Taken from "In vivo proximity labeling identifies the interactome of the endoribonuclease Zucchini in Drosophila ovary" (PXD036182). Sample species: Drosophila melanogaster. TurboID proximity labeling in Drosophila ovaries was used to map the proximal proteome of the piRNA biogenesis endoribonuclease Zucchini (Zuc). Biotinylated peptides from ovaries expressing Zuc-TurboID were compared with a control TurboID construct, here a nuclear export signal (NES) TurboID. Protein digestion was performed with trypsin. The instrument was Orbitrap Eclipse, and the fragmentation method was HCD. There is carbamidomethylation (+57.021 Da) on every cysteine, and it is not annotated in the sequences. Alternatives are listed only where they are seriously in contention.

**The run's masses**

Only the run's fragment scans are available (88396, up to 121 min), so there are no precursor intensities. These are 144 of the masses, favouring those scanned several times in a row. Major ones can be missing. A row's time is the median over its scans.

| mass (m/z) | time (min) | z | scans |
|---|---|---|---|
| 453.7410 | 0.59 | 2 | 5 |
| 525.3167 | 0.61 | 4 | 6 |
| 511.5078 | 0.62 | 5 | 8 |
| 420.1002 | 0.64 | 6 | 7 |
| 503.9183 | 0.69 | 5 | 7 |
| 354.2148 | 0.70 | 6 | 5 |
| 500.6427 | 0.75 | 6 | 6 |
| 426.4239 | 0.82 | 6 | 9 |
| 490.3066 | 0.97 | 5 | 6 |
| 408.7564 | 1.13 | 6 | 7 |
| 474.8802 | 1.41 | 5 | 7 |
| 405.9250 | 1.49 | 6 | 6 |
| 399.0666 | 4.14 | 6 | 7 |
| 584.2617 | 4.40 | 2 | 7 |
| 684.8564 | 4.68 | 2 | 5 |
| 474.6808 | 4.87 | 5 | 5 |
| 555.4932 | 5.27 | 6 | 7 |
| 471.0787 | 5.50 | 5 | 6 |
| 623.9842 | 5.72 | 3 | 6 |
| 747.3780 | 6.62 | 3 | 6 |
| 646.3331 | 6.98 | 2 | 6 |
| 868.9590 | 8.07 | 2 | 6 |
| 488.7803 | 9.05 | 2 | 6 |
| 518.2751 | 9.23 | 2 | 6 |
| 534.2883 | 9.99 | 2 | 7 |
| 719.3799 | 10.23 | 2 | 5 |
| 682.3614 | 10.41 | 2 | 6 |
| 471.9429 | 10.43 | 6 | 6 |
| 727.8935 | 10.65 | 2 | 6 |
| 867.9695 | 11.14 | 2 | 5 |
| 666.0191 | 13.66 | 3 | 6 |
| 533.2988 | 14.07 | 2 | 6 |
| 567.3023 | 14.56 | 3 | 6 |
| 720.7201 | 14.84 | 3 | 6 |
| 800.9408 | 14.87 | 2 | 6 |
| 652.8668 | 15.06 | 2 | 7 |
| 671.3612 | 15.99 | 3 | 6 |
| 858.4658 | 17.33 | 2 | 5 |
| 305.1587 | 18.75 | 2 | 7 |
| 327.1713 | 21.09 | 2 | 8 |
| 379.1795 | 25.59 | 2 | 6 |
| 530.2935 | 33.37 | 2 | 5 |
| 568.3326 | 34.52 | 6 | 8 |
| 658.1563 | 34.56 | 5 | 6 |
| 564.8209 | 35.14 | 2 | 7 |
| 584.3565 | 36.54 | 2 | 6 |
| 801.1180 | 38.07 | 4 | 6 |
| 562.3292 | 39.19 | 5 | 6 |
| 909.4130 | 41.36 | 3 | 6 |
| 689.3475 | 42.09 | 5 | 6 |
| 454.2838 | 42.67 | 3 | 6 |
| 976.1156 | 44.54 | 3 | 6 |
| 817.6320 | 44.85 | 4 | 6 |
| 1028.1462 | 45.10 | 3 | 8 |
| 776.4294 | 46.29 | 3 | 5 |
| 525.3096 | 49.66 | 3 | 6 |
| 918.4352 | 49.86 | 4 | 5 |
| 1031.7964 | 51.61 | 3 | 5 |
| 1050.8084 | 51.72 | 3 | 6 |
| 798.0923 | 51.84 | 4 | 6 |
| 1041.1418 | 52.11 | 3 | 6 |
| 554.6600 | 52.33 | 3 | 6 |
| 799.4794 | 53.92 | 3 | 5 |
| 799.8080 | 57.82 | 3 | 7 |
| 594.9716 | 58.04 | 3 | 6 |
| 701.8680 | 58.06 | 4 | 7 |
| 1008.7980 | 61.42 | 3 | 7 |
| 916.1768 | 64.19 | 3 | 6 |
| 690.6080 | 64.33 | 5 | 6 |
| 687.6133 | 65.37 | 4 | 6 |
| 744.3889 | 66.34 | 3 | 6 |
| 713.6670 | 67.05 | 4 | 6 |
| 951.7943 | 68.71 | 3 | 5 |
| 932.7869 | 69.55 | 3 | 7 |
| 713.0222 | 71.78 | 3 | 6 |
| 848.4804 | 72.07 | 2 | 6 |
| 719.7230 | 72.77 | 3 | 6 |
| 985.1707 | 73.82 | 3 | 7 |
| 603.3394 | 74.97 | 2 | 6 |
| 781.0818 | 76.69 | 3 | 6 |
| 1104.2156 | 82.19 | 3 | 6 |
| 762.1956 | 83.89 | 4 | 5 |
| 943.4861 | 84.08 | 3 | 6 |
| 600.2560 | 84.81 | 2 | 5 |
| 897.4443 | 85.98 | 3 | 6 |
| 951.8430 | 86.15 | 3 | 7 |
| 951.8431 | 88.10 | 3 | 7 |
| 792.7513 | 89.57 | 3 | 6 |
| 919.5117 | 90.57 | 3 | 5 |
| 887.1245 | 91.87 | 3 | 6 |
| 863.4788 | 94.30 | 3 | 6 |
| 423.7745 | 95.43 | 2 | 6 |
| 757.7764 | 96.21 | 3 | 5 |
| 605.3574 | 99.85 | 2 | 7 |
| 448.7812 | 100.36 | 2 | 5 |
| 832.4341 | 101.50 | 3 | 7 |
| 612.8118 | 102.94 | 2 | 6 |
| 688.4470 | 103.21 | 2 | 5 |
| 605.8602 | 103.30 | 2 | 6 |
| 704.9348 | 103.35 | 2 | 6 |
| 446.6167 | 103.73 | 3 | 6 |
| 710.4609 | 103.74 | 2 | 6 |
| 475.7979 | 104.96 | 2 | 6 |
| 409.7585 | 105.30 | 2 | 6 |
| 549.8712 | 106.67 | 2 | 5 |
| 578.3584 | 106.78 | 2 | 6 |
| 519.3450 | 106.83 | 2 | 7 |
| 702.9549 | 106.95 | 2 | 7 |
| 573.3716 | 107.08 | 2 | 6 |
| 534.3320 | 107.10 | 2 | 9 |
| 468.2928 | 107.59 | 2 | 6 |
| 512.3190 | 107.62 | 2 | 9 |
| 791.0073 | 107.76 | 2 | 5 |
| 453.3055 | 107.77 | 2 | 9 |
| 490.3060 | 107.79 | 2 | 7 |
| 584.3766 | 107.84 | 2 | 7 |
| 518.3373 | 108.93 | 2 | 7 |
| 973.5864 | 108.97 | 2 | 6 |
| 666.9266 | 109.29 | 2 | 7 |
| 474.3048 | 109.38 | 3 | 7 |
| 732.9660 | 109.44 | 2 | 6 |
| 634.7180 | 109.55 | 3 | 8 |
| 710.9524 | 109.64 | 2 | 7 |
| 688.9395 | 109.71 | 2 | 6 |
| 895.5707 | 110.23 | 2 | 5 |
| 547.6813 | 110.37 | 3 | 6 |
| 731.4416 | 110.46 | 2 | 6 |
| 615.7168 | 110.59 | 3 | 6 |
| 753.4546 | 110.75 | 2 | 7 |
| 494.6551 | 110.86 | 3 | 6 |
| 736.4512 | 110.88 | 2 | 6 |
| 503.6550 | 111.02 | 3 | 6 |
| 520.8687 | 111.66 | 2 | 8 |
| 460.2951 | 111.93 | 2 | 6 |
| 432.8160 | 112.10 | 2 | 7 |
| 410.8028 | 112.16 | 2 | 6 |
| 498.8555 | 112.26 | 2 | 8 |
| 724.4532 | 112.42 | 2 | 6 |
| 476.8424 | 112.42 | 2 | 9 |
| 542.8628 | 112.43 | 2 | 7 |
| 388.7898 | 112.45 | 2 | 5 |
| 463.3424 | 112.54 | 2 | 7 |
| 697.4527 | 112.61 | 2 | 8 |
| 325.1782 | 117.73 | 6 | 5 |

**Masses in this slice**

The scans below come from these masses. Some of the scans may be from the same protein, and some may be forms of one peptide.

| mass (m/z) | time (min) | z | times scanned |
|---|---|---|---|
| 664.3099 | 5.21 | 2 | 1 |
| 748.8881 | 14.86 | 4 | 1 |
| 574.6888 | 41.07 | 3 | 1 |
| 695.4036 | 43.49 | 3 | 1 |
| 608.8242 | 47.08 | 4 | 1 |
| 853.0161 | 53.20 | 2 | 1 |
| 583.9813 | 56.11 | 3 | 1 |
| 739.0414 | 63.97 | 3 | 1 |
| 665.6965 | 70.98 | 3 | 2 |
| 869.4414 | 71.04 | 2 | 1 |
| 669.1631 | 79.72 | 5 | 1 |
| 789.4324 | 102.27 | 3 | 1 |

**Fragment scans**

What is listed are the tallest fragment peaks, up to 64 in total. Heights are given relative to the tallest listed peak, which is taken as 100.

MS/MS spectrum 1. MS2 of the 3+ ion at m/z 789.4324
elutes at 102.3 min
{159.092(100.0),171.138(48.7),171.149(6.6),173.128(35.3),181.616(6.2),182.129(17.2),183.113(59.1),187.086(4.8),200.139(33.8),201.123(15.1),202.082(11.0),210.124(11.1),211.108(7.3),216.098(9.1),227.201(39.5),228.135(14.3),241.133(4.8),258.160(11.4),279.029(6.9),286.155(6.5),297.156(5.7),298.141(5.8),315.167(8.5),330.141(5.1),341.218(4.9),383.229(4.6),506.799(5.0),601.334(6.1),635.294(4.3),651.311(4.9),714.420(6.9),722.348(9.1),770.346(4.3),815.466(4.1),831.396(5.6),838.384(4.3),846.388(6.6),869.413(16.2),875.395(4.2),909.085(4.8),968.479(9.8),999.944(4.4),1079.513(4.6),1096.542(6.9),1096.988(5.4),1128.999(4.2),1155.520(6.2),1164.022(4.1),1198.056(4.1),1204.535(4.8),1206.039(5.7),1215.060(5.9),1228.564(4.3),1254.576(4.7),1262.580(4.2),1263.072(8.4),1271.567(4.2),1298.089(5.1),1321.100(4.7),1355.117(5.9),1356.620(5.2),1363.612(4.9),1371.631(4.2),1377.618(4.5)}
Best match: AAPYNLLLTLTVQVFAQNDFK
Estimated confidence: moderate, 80%
Also possible: none
From: Gem-associated protein 2 (Gem2, Q9VVX0), if the peptide is right
Fragment annotation: 651.311 [y5]; 722.348 [y6]; 869.413 [y7]; 968.479 [y8]; 1096.542 [y9]; 1079.513 [y9-17]

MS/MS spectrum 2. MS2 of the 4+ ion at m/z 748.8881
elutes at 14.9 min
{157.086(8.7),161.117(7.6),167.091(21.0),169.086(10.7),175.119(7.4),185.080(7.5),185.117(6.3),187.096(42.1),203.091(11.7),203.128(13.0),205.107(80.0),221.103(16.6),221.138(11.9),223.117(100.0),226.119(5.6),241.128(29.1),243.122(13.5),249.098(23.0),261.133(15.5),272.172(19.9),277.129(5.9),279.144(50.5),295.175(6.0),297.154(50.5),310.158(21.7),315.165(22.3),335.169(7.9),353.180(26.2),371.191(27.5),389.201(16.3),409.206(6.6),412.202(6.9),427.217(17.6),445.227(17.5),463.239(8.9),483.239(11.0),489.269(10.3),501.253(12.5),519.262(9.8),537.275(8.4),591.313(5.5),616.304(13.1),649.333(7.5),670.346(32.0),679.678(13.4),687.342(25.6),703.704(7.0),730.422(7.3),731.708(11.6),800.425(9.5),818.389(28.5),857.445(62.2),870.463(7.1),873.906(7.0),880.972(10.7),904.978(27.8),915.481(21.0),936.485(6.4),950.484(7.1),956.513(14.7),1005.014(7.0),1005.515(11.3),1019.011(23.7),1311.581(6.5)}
Best match: (-17.03)-QHPGPPRPKSLRIYECHVGIASQEPR
Estimated confidence: high, 90%
Also possible: none
From: 1,4-alpha-glucan branching enzyme (AGBE-RA, U3NIM6)
Fragment annotation: 175.119 [y1]; 272.172 [y2]; 616.304 [y5]; 687.342 [y6]; 800.425 [y7]; 857.445 [y8]; 956.513 [y9]; 915.481 [y24^3]; 249.098 [b2]; 870.463 [b15^2]; 950.484 [b16^2]; 1019.011 [b17^2]; 679.678 [b17^3]; 731.708 [b19^3]; 335.169 [y6-18^2]; 221.103 [a2]

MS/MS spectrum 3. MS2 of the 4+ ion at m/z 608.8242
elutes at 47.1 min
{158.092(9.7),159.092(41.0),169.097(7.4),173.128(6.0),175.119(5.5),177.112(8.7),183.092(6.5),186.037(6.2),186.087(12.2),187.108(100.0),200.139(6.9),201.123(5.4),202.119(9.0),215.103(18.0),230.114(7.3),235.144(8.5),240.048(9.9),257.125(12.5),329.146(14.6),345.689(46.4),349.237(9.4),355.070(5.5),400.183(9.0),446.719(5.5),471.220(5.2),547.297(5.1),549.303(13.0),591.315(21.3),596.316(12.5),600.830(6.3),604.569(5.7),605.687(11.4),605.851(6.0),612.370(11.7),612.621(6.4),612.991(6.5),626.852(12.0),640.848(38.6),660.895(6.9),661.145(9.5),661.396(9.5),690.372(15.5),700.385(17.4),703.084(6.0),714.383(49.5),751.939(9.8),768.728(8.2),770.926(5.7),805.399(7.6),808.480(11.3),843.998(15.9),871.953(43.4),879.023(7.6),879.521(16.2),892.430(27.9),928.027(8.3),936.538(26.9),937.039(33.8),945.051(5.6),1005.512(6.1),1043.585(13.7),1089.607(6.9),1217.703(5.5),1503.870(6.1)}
Best match: APVRGDGMRGLAVFISDIRNCK
Estimated confidence: high, 90%
Also possible: none
From: AP-2 complex subunit alpha (AP-2alpha, P91926)
Fragment annotation: 690.372 [y5]; 345.689 [y5^2]; 805.399 [y6]; 892.430 [y7]; 446.719 [y7^2]; 1005.512 [y8]; 612.991 [y16^3]; 169.097 [b2]; 596.316 [b6]; 591.315 [b12^2]; 640.848 [b13^2]; 714.383 [b14^2]; 770.926 [b15^2]; 871.953 [b17^2]; 604.569 [parent-17^4]

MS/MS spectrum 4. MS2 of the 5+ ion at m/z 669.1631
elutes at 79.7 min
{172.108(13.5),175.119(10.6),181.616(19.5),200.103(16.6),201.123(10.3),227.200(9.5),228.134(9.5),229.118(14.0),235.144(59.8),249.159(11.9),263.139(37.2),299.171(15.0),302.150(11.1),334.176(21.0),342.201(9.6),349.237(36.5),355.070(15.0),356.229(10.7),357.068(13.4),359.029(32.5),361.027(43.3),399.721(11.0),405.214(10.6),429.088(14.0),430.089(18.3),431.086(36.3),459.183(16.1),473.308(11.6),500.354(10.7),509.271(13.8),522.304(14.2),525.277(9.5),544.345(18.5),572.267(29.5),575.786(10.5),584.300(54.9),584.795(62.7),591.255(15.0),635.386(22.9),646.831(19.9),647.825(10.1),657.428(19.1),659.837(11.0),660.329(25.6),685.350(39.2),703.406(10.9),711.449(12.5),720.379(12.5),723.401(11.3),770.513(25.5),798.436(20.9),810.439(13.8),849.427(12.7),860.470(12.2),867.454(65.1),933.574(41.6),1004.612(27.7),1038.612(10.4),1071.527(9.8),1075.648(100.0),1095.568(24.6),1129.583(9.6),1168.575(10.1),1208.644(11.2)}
Best match: VQHSNAKNAVLFEAINLIIHSDSEPNLLVR
Estimated confidence: low, 60%
Also possible: none
From: AP-2 complex subunit alpha (AP-2alpha, P91926), if the peptide is right
Fragment annotation: 175.119 [y1]; 500.354 [y4]; 711.449 [y6]; 356.229 [y6^2]; 1129.583 [y10]; 860.470 [y15^2]; 228.134 [b2]; 525.277 [b10^2]
Probably mixed in: YVAAYLLAVLGGK, charge 2, m/z 669.40; its peaks: 263.139 [b2]; 334.176 [b3]; 405.214 [b4]; 473.308 [y5]; 544.345 [y6]; 657.428 [y7]; 770.513 [y8]; 933.574 [y9]; 1004.612 [y10]; 1075.648 [y11]

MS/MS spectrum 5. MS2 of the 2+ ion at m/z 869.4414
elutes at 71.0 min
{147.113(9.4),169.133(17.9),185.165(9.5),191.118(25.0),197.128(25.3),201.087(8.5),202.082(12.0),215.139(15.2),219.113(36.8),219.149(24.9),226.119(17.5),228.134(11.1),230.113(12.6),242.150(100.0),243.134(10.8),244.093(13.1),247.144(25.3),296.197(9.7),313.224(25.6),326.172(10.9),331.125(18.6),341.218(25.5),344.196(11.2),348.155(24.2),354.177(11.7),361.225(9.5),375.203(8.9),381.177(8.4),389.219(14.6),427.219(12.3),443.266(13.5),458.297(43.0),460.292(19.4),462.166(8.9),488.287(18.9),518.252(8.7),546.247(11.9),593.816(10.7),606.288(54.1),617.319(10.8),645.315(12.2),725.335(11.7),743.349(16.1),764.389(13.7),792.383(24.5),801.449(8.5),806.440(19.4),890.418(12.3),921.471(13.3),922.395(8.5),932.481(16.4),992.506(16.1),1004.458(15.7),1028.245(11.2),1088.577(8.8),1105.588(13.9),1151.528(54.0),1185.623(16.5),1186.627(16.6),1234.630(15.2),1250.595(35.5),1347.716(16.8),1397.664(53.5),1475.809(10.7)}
Best match: AGLVFVFNFHPQQSF
Estimated confidence: very high, 99%
Also possible: none
From: 1,4-alpha-glucan branching enzyme (AGBE-RA, U3NIM6)
Fragment annotation: 381.177 [y3]; 606.288 [y5]; 743.349 [y6]; 890.418 [y7]; 1004.458 [y8]; 1151.528 [y9]; 1250.595 [y10]; 1397.664 [y11]; 242.150 [b3]; 341.218 [b4]; 488.287 [b5]; 725.335 [y6-18]; 313.224 [a4]; 460.292 [a5]; 354.177 [internal PQQ]; 546.247 [internal FNFH]

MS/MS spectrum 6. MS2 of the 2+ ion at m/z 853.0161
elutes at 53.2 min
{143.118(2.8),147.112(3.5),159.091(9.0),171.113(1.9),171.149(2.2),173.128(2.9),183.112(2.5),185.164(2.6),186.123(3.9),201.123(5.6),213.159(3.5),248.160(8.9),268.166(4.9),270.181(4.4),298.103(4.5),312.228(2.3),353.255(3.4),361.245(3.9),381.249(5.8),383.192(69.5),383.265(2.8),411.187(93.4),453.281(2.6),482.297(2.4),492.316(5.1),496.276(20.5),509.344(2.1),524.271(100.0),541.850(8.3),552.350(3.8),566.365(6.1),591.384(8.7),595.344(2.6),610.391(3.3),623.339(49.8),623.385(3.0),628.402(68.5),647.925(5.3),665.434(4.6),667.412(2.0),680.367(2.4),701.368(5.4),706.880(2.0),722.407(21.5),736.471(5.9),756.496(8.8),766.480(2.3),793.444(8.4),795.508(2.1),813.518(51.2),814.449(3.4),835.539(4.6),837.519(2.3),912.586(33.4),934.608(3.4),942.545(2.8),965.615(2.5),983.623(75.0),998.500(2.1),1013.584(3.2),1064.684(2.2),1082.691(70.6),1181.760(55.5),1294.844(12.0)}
Best match: (-17.03)-QADIIVVAVGKPGLITK
Estimated confidence: very high, 99%
Also possible: none
From: Bifunctional methylenetetrahydrofolate dehydrogenase/cyclohydrolase, mitochondrial (Nmdmc, Q04448)
Fragment annotation: 147.112 [y1]; 248.160 [y2]; 361.245 [y3]; 628.402 [y6]; 756.496 [y7]; 813.518 [y8]; 912.586 [y9]; 983.623 [y10]; 492.316 [y10^2]; 1082.691 [y11]; 541.850 [y11^2]; 1181.760 [y12]; 591.384 [y12^2]; 1294.844 [y13]; 647.925 [y13^2]; 298.103 [b3]; 411.187 [b4]; 524.271 [b5]; 623.339 [b6]; 722.407 [b7]; 793.444 [b8]; 610.391 [y6-18]; 795.508 [y8-18]; 965.615 [y10-18]; 1064.684 [y11-18]; 383.192 [a4]; 496.276 [a5]; 595.344 [a6]; 143.118 [internal VA-28]; 171.113 [internal VA]; 185.164 [internal IV-28]; 186.123 [internal GK]; 213.159 [internal IV]; 268.166 [internal PGL]; 270.181 [internal VVA]; 312.228 [internal IVV]; 381.249 [internal PGLI]; 383.265 [internal IVVA]; 482.297 [internal PGLIT]

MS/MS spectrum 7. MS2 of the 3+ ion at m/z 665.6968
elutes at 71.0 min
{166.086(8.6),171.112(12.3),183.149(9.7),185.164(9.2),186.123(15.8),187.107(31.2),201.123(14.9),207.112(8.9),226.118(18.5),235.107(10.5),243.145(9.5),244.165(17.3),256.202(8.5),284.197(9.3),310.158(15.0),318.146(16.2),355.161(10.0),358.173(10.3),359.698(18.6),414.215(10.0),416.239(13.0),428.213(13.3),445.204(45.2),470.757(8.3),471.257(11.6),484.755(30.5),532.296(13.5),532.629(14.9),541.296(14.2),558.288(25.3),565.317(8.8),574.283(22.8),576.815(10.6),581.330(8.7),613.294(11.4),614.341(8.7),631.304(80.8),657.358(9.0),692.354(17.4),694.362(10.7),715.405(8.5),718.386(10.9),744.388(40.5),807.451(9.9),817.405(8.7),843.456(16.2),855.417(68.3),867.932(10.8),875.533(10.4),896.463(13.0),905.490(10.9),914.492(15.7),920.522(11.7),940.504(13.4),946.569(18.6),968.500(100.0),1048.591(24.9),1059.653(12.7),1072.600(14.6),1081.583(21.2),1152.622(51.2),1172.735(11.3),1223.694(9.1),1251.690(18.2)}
Best match: unidentified

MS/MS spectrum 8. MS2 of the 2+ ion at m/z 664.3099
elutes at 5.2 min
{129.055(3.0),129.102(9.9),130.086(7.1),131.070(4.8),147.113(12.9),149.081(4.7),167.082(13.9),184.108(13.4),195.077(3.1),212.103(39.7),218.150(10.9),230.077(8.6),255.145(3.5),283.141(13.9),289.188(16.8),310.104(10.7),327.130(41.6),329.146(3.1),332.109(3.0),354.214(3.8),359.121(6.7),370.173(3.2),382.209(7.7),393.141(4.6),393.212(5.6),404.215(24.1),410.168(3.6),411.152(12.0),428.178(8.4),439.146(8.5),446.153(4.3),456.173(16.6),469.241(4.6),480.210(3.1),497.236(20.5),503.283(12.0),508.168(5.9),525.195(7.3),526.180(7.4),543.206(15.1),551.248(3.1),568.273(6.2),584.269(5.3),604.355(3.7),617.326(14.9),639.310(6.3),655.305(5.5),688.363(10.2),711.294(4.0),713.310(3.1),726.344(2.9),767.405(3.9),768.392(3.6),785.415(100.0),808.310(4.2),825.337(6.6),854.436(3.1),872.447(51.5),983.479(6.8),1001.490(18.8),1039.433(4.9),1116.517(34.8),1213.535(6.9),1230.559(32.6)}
Best match: PNDESPANVDAAK
Estimated confidence: very high, 99%
Also possible: none
From: E2 ubiquitin-conjugating enzyme (BcDNA:RE63412, Q8SYG3)
Fragment annotation: 147.113 [y1]; 218.150 [y2]; 289.188 [y3]; 404.215 [y4]; 503.283 [y5]; 617.326 [y6]; 688.363 [y7]; 785.415 [y8]; 393.212 [y8^2]; 872.447 [y9]; 1001.490 [y10]; 1116.517 [y11]; 1230.559 [y12]; 212.103 [b2]; 327.130 [b3]; 456.173 [b4]; 543.206 [b5]; 711.294 [b7]; 825.337 [b8]; 1039.433 [b10]; 129.102 [y1-18]; 130.086 [y1-17]; 767.405 [y8-18]; 768.392 [y8-17]; 854.436 [y9-18]; 983.479 [y10-18]; 1213.535 [y12-17]; 195.077 [b2-17]; 310.104 [b3-17]; 439.146 [b4-17]; 525.195 [b5-18]; 526.180 [b5-17]; 808.310 [b8-17]; 184.108 [a2]; 428.178 [a4]; 655.305 [parent-18^2]; 230.077 [internal ND]; 283.141 [internal PAN]; 329.146 [internal NVD]; 332.109 [internal DES]; 359.121 [internal NDE]; 370.173 [internal SPAN]; 382.209 [internal PANV]; 446.153 [internal NDES]; 497.236 [internal PANVD]; 568.273 [internal PANVDA]

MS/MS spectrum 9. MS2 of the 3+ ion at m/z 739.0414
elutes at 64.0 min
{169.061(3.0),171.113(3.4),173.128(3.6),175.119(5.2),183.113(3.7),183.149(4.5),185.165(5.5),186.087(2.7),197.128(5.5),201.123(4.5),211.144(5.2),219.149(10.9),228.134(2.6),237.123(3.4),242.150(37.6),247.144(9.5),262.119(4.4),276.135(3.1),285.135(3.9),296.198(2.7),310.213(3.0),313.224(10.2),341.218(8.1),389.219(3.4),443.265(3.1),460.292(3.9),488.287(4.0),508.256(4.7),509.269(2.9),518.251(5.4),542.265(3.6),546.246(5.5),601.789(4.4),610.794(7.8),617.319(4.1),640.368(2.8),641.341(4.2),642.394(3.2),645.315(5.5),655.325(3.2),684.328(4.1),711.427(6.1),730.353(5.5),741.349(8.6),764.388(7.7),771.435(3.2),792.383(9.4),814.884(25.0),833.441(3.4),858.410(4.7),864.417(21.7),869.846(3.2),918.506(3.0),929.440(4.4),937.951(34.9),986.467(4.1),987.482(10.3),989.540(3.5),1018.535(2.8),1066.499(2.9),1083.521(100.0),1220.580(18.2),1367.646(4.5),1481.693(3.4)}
Relative to scan 5, the neutral mass is about 477.23 Da heavier. Shared peaks include scan 5's b3, b4 and b5. Shifted by that mass: scan 5's y3 to 858.410 (y7 here), y5 to 1083.521 (y9 here), y6 to 1220.580 (y10 here), y7 to 1367.646 (y11 here), y8 to 1481.693 (y12 here).
Best match: AGLVFVFNFHPQQSFTGYR
Estimated confidence: very high, 99%
Also possible: none
From: 1,4-alpha-glucan branching enzyme (AGBE-RA, U3NIM6)
Fragment annotation: 175.119 [y1]; 730.353 [y6]; 858.410 [y7]; 986.467 [y8]; 1083.521 [y9]; 542.265 [y9^2]; 1220.580 [y10]; 610.794 [y10^2]; 1367.646 [y11]; 684.328 [y11^2]; 1481.693 [y12]; 741.349 [y12^2]; 814.884 [y13^2]; 864.417 [y14^2]; 937.951 [y15^2]; 987.482 [y16^2]; 242.150 [b3]; 341.218 [b4]; 488.287 [b5]; 1066.499 [y9-17]; 601.789 [y10-18^2]; 929.440 [y15-17^2]; 313.224 [a4]; 460.292 [a5]; 171.113 [internal GL]; 219.149 [internal VF-28]; 247.144 [internal VF]; 262.119 [internal FN]; 285.135 [internal FH]; 508.256 [internal FVFN]; 546.246 [internal FNFH]

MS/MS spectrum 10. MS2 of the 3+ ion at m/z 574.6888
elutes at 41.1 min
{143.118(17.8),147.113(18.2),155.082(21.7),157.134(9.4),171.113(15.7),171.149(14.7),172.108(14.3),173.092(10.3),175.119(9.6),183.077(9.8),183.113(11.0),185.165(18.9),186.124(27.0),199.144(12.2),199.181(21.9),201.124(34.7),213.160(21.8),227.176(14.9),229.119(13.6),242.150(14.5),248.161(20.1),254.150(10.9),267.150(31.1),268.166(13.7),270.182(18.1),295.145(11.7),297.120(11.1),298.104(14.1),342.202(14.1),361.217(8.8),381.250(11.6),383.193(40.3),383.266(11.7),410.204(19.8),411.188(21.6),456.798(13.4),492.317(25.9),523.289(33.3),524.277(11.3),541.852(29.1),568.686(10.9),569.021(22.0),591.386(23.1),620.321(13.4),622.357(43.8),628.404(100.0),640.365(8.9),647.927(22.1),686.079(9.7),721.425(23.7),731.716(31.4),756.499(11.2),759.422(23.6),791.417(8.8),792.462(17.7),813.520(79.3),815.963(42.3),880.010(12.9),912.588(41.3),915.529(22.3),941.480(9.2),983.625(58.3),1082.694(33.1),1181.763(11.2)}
Relative to scan 6, the neutral mass is about 17.03 Da heavier. Shared peaks include scan 6's y9, y10, y10^2, y11, y11^2, y12, y12^2 and y13^2. Shifted by that mass: scan 6's b6 to 640.365.
Best match: QADIIVVAVGKPGLITK
Estimated confidence: very high, 99%
Also possible: none
From: Bifunctional methylenetetrahydrofolate dehydrogenase/cyclohydrolase, mitochondrial (Nmdmc, Q04448)
Fragment annotation: 147.113 [y1]; 248.161 [y2]; 628.404 [y6]; 756.499 [y7]; 813.520 [y8]; 912.588 [y9]; 456.798 [y9^2]; 983.625 [y10]; 492.317 [y10^2]; 1082.694 [y11]; 541.852 [y11^2]; 1181.763 [y12]; 591.386 [y12^2]; 647.927 [y13^2]; 640.365 [b6]; 183.077 [b2-17]; 297.120 [b3-18]; 298.104 [b3-17]; 410.204 [b4-18]; 411.188 [b4-17]; 523.289 [b5-18]; 524.277 [b5-17]; 622.357 [b6-18]; 721.425 [b7-18]; 792.462 [b8-18]; 172.108 [a2]; 568.686 [parent-18^3]; 143.118 [internal VA-28]; 155.082 [internal PG]; 171.113 [internal VA]; 171.149 [internal VV-28]; 185.165 [internal IV-28]; 186.124 [internal GK]; 199.144 [internal VV]; 199.181 [internal II-28]; 201.124 [internal DI-28]; 213.160 [internal IV]; 227.176 [internal II]; 229.119 [internal DI]; 268.166 [internal PGL]; 270.182 [internal VVA]; 342.202 [internal DII]; 381.250 [internal PGLI]; 383.266 [internal IVVA]; 569.021 [parent-18^3 13C]

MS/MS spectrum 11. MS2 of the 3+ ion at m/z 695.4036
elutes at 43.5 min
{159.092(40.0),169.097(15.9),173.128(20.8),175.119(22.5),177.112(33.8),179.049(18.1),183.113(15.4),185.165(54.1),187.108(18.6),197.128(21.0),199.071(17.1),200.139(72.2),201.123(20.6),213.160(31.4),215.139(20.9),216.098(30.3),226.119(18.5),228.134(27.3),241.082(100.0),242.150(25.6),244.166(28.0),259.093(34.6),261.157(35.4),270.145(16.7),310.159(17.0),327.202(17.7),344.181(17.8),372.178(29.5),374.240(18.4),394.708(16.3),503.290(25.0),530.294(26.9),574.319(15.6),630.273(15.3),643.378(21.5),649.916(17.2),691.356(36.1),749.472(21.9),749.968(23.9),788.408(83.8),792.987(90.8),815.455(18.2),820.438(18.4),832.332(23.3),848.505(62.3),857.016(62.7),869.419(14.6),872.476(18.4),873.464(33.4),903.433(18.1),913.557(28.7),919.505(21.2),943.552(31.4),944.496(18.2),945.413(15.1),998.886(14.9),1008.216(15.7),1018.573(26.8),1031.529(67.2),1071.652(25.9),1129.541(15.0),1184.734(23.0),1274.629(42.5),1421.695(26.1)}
Best match: (+42.01)-SELQSSLLLKKQLAELNK
Estimated confidence: very high, 99%
Also possible: none
From: E2 ubiquitin-conjugating enzyme (BcDNA:RE63412, Q8SYG3)
Fragment annotation: 261.157 [y2]; 374.240 [y3]; 574.319 [y5]; 815.455 [y7]; 943.552 [y8]; 1071.652 [y9]; 1184.734 [y10]; 749.472 [y13^2]; 792.987 [y14^2]; 857.016 [y15^2]; 913.557 [y16^2]; 259.093 [b2]; 372.178 [b3]; 848.505 [y15-17^2]; 241.082 [b2-18]; 344.181 [a3]; 749.968 [y13^2 13C]

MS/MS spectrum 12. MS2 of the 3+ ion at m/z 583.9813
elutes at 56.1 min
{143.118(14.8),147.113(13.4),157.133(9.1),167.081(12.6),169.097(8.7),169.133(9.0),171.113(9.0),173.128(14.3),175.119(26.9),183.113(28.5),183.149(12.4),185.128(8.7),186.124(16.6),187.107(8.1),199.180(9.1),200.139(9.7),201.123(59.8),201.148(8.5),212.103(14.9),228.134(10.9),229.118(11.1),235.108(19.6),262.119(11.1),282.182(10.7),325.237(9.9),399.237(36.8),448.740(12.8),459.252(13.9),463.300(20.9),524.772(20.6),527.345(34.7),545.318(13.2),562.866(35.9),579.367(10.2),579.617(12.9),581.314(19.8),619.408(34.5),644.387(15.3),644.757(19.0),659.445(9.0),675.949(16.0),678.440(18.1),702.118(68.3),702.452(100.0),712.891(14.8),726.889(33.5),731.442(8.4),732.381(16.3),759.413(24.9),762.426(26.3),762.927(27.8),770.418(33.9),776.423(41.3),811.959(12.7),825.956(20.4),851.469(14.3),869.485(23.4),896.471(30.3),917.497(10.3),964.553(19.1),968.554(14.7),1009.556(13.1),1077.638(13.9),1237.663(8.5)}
Best match: PNTTVDLLHDVWLAR
Estimated confidence: high, 90%
Also possible: none
From: Gem-associated protein 2 (Gem2, Q9VVX0)
Fragment annotation: 175.119 [y1]; 545.318 [y4]; 644.387 [y5]; 759.413 [y6]; 896.471 [y7]; 448.740 [y7^2]; 1009.556 [y8]; 1237.663 [y10]; 212.103 [b2]

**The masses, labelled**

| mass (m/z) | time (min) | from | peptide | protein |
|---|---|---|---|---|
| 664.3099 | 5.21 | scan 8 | PNDESPANVDAAK | E2 ubiquitin-conjugating enzyme (Q8SYG3) |
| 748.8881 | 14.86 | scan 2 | (-17.03)-QHPGPPRPKSLRIYECHVGIASQEPR | AGBE-RA |
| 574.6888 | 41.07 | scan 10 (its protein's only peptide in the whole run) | QADIIVVAVGKPGLITK | Nmdmc (rests on one peptide) |
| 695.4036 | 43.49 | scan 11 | (+42.01)-SELQSSLLLKKQLAELNK | E2 ubiquitin-conjugating enzyme (Q8SYG3) |
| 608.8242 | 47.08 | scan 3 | APVRGDGMRGLAVFISDIRNCK | AP-2alpha |
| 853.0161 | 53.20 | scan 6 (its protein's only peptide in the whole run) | (-17.03)-QADIIVVAVGKPGLITK | Nmdmc (rests on one peptide) |
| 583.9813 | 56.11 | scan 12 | PNTTVDLLHDVWLAR | Gem2 |
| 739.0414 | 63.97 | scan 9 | AGLVFVFNFHPQQSFTGYR | AGBE-RA |
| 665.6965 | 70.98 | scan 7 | unknown | - |
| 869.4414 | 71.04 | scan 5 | AGLVFVFNFHPQQSF | AGBE-RA |
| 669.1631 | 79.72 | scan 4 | VQHSNAKNAVLFEAINLIIHSDSEPNLLVR (uncertain) | AP-2alpha, if the peptide is right |
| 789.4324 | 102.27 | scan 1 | AAPYNLLLTLTVQVFAQNDFK (uncertain) | Gem2, if the peptide is right |

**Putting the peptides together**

- Scans 2, 5 and 9: 3 peptides of 1,4-alpha-glucan branching enzyme (AGBE-RA, U3NIM6). These scans cover residues 211-236 and 643-661 of its 724 residues.
- Scans 8 and 11: 2 peptides of E2 ubiquitin-conjugating enzyme (BcDNA:RE63412, Q8SYG3). These scans cover residues 2-19 and 131-143 of its 168 residues.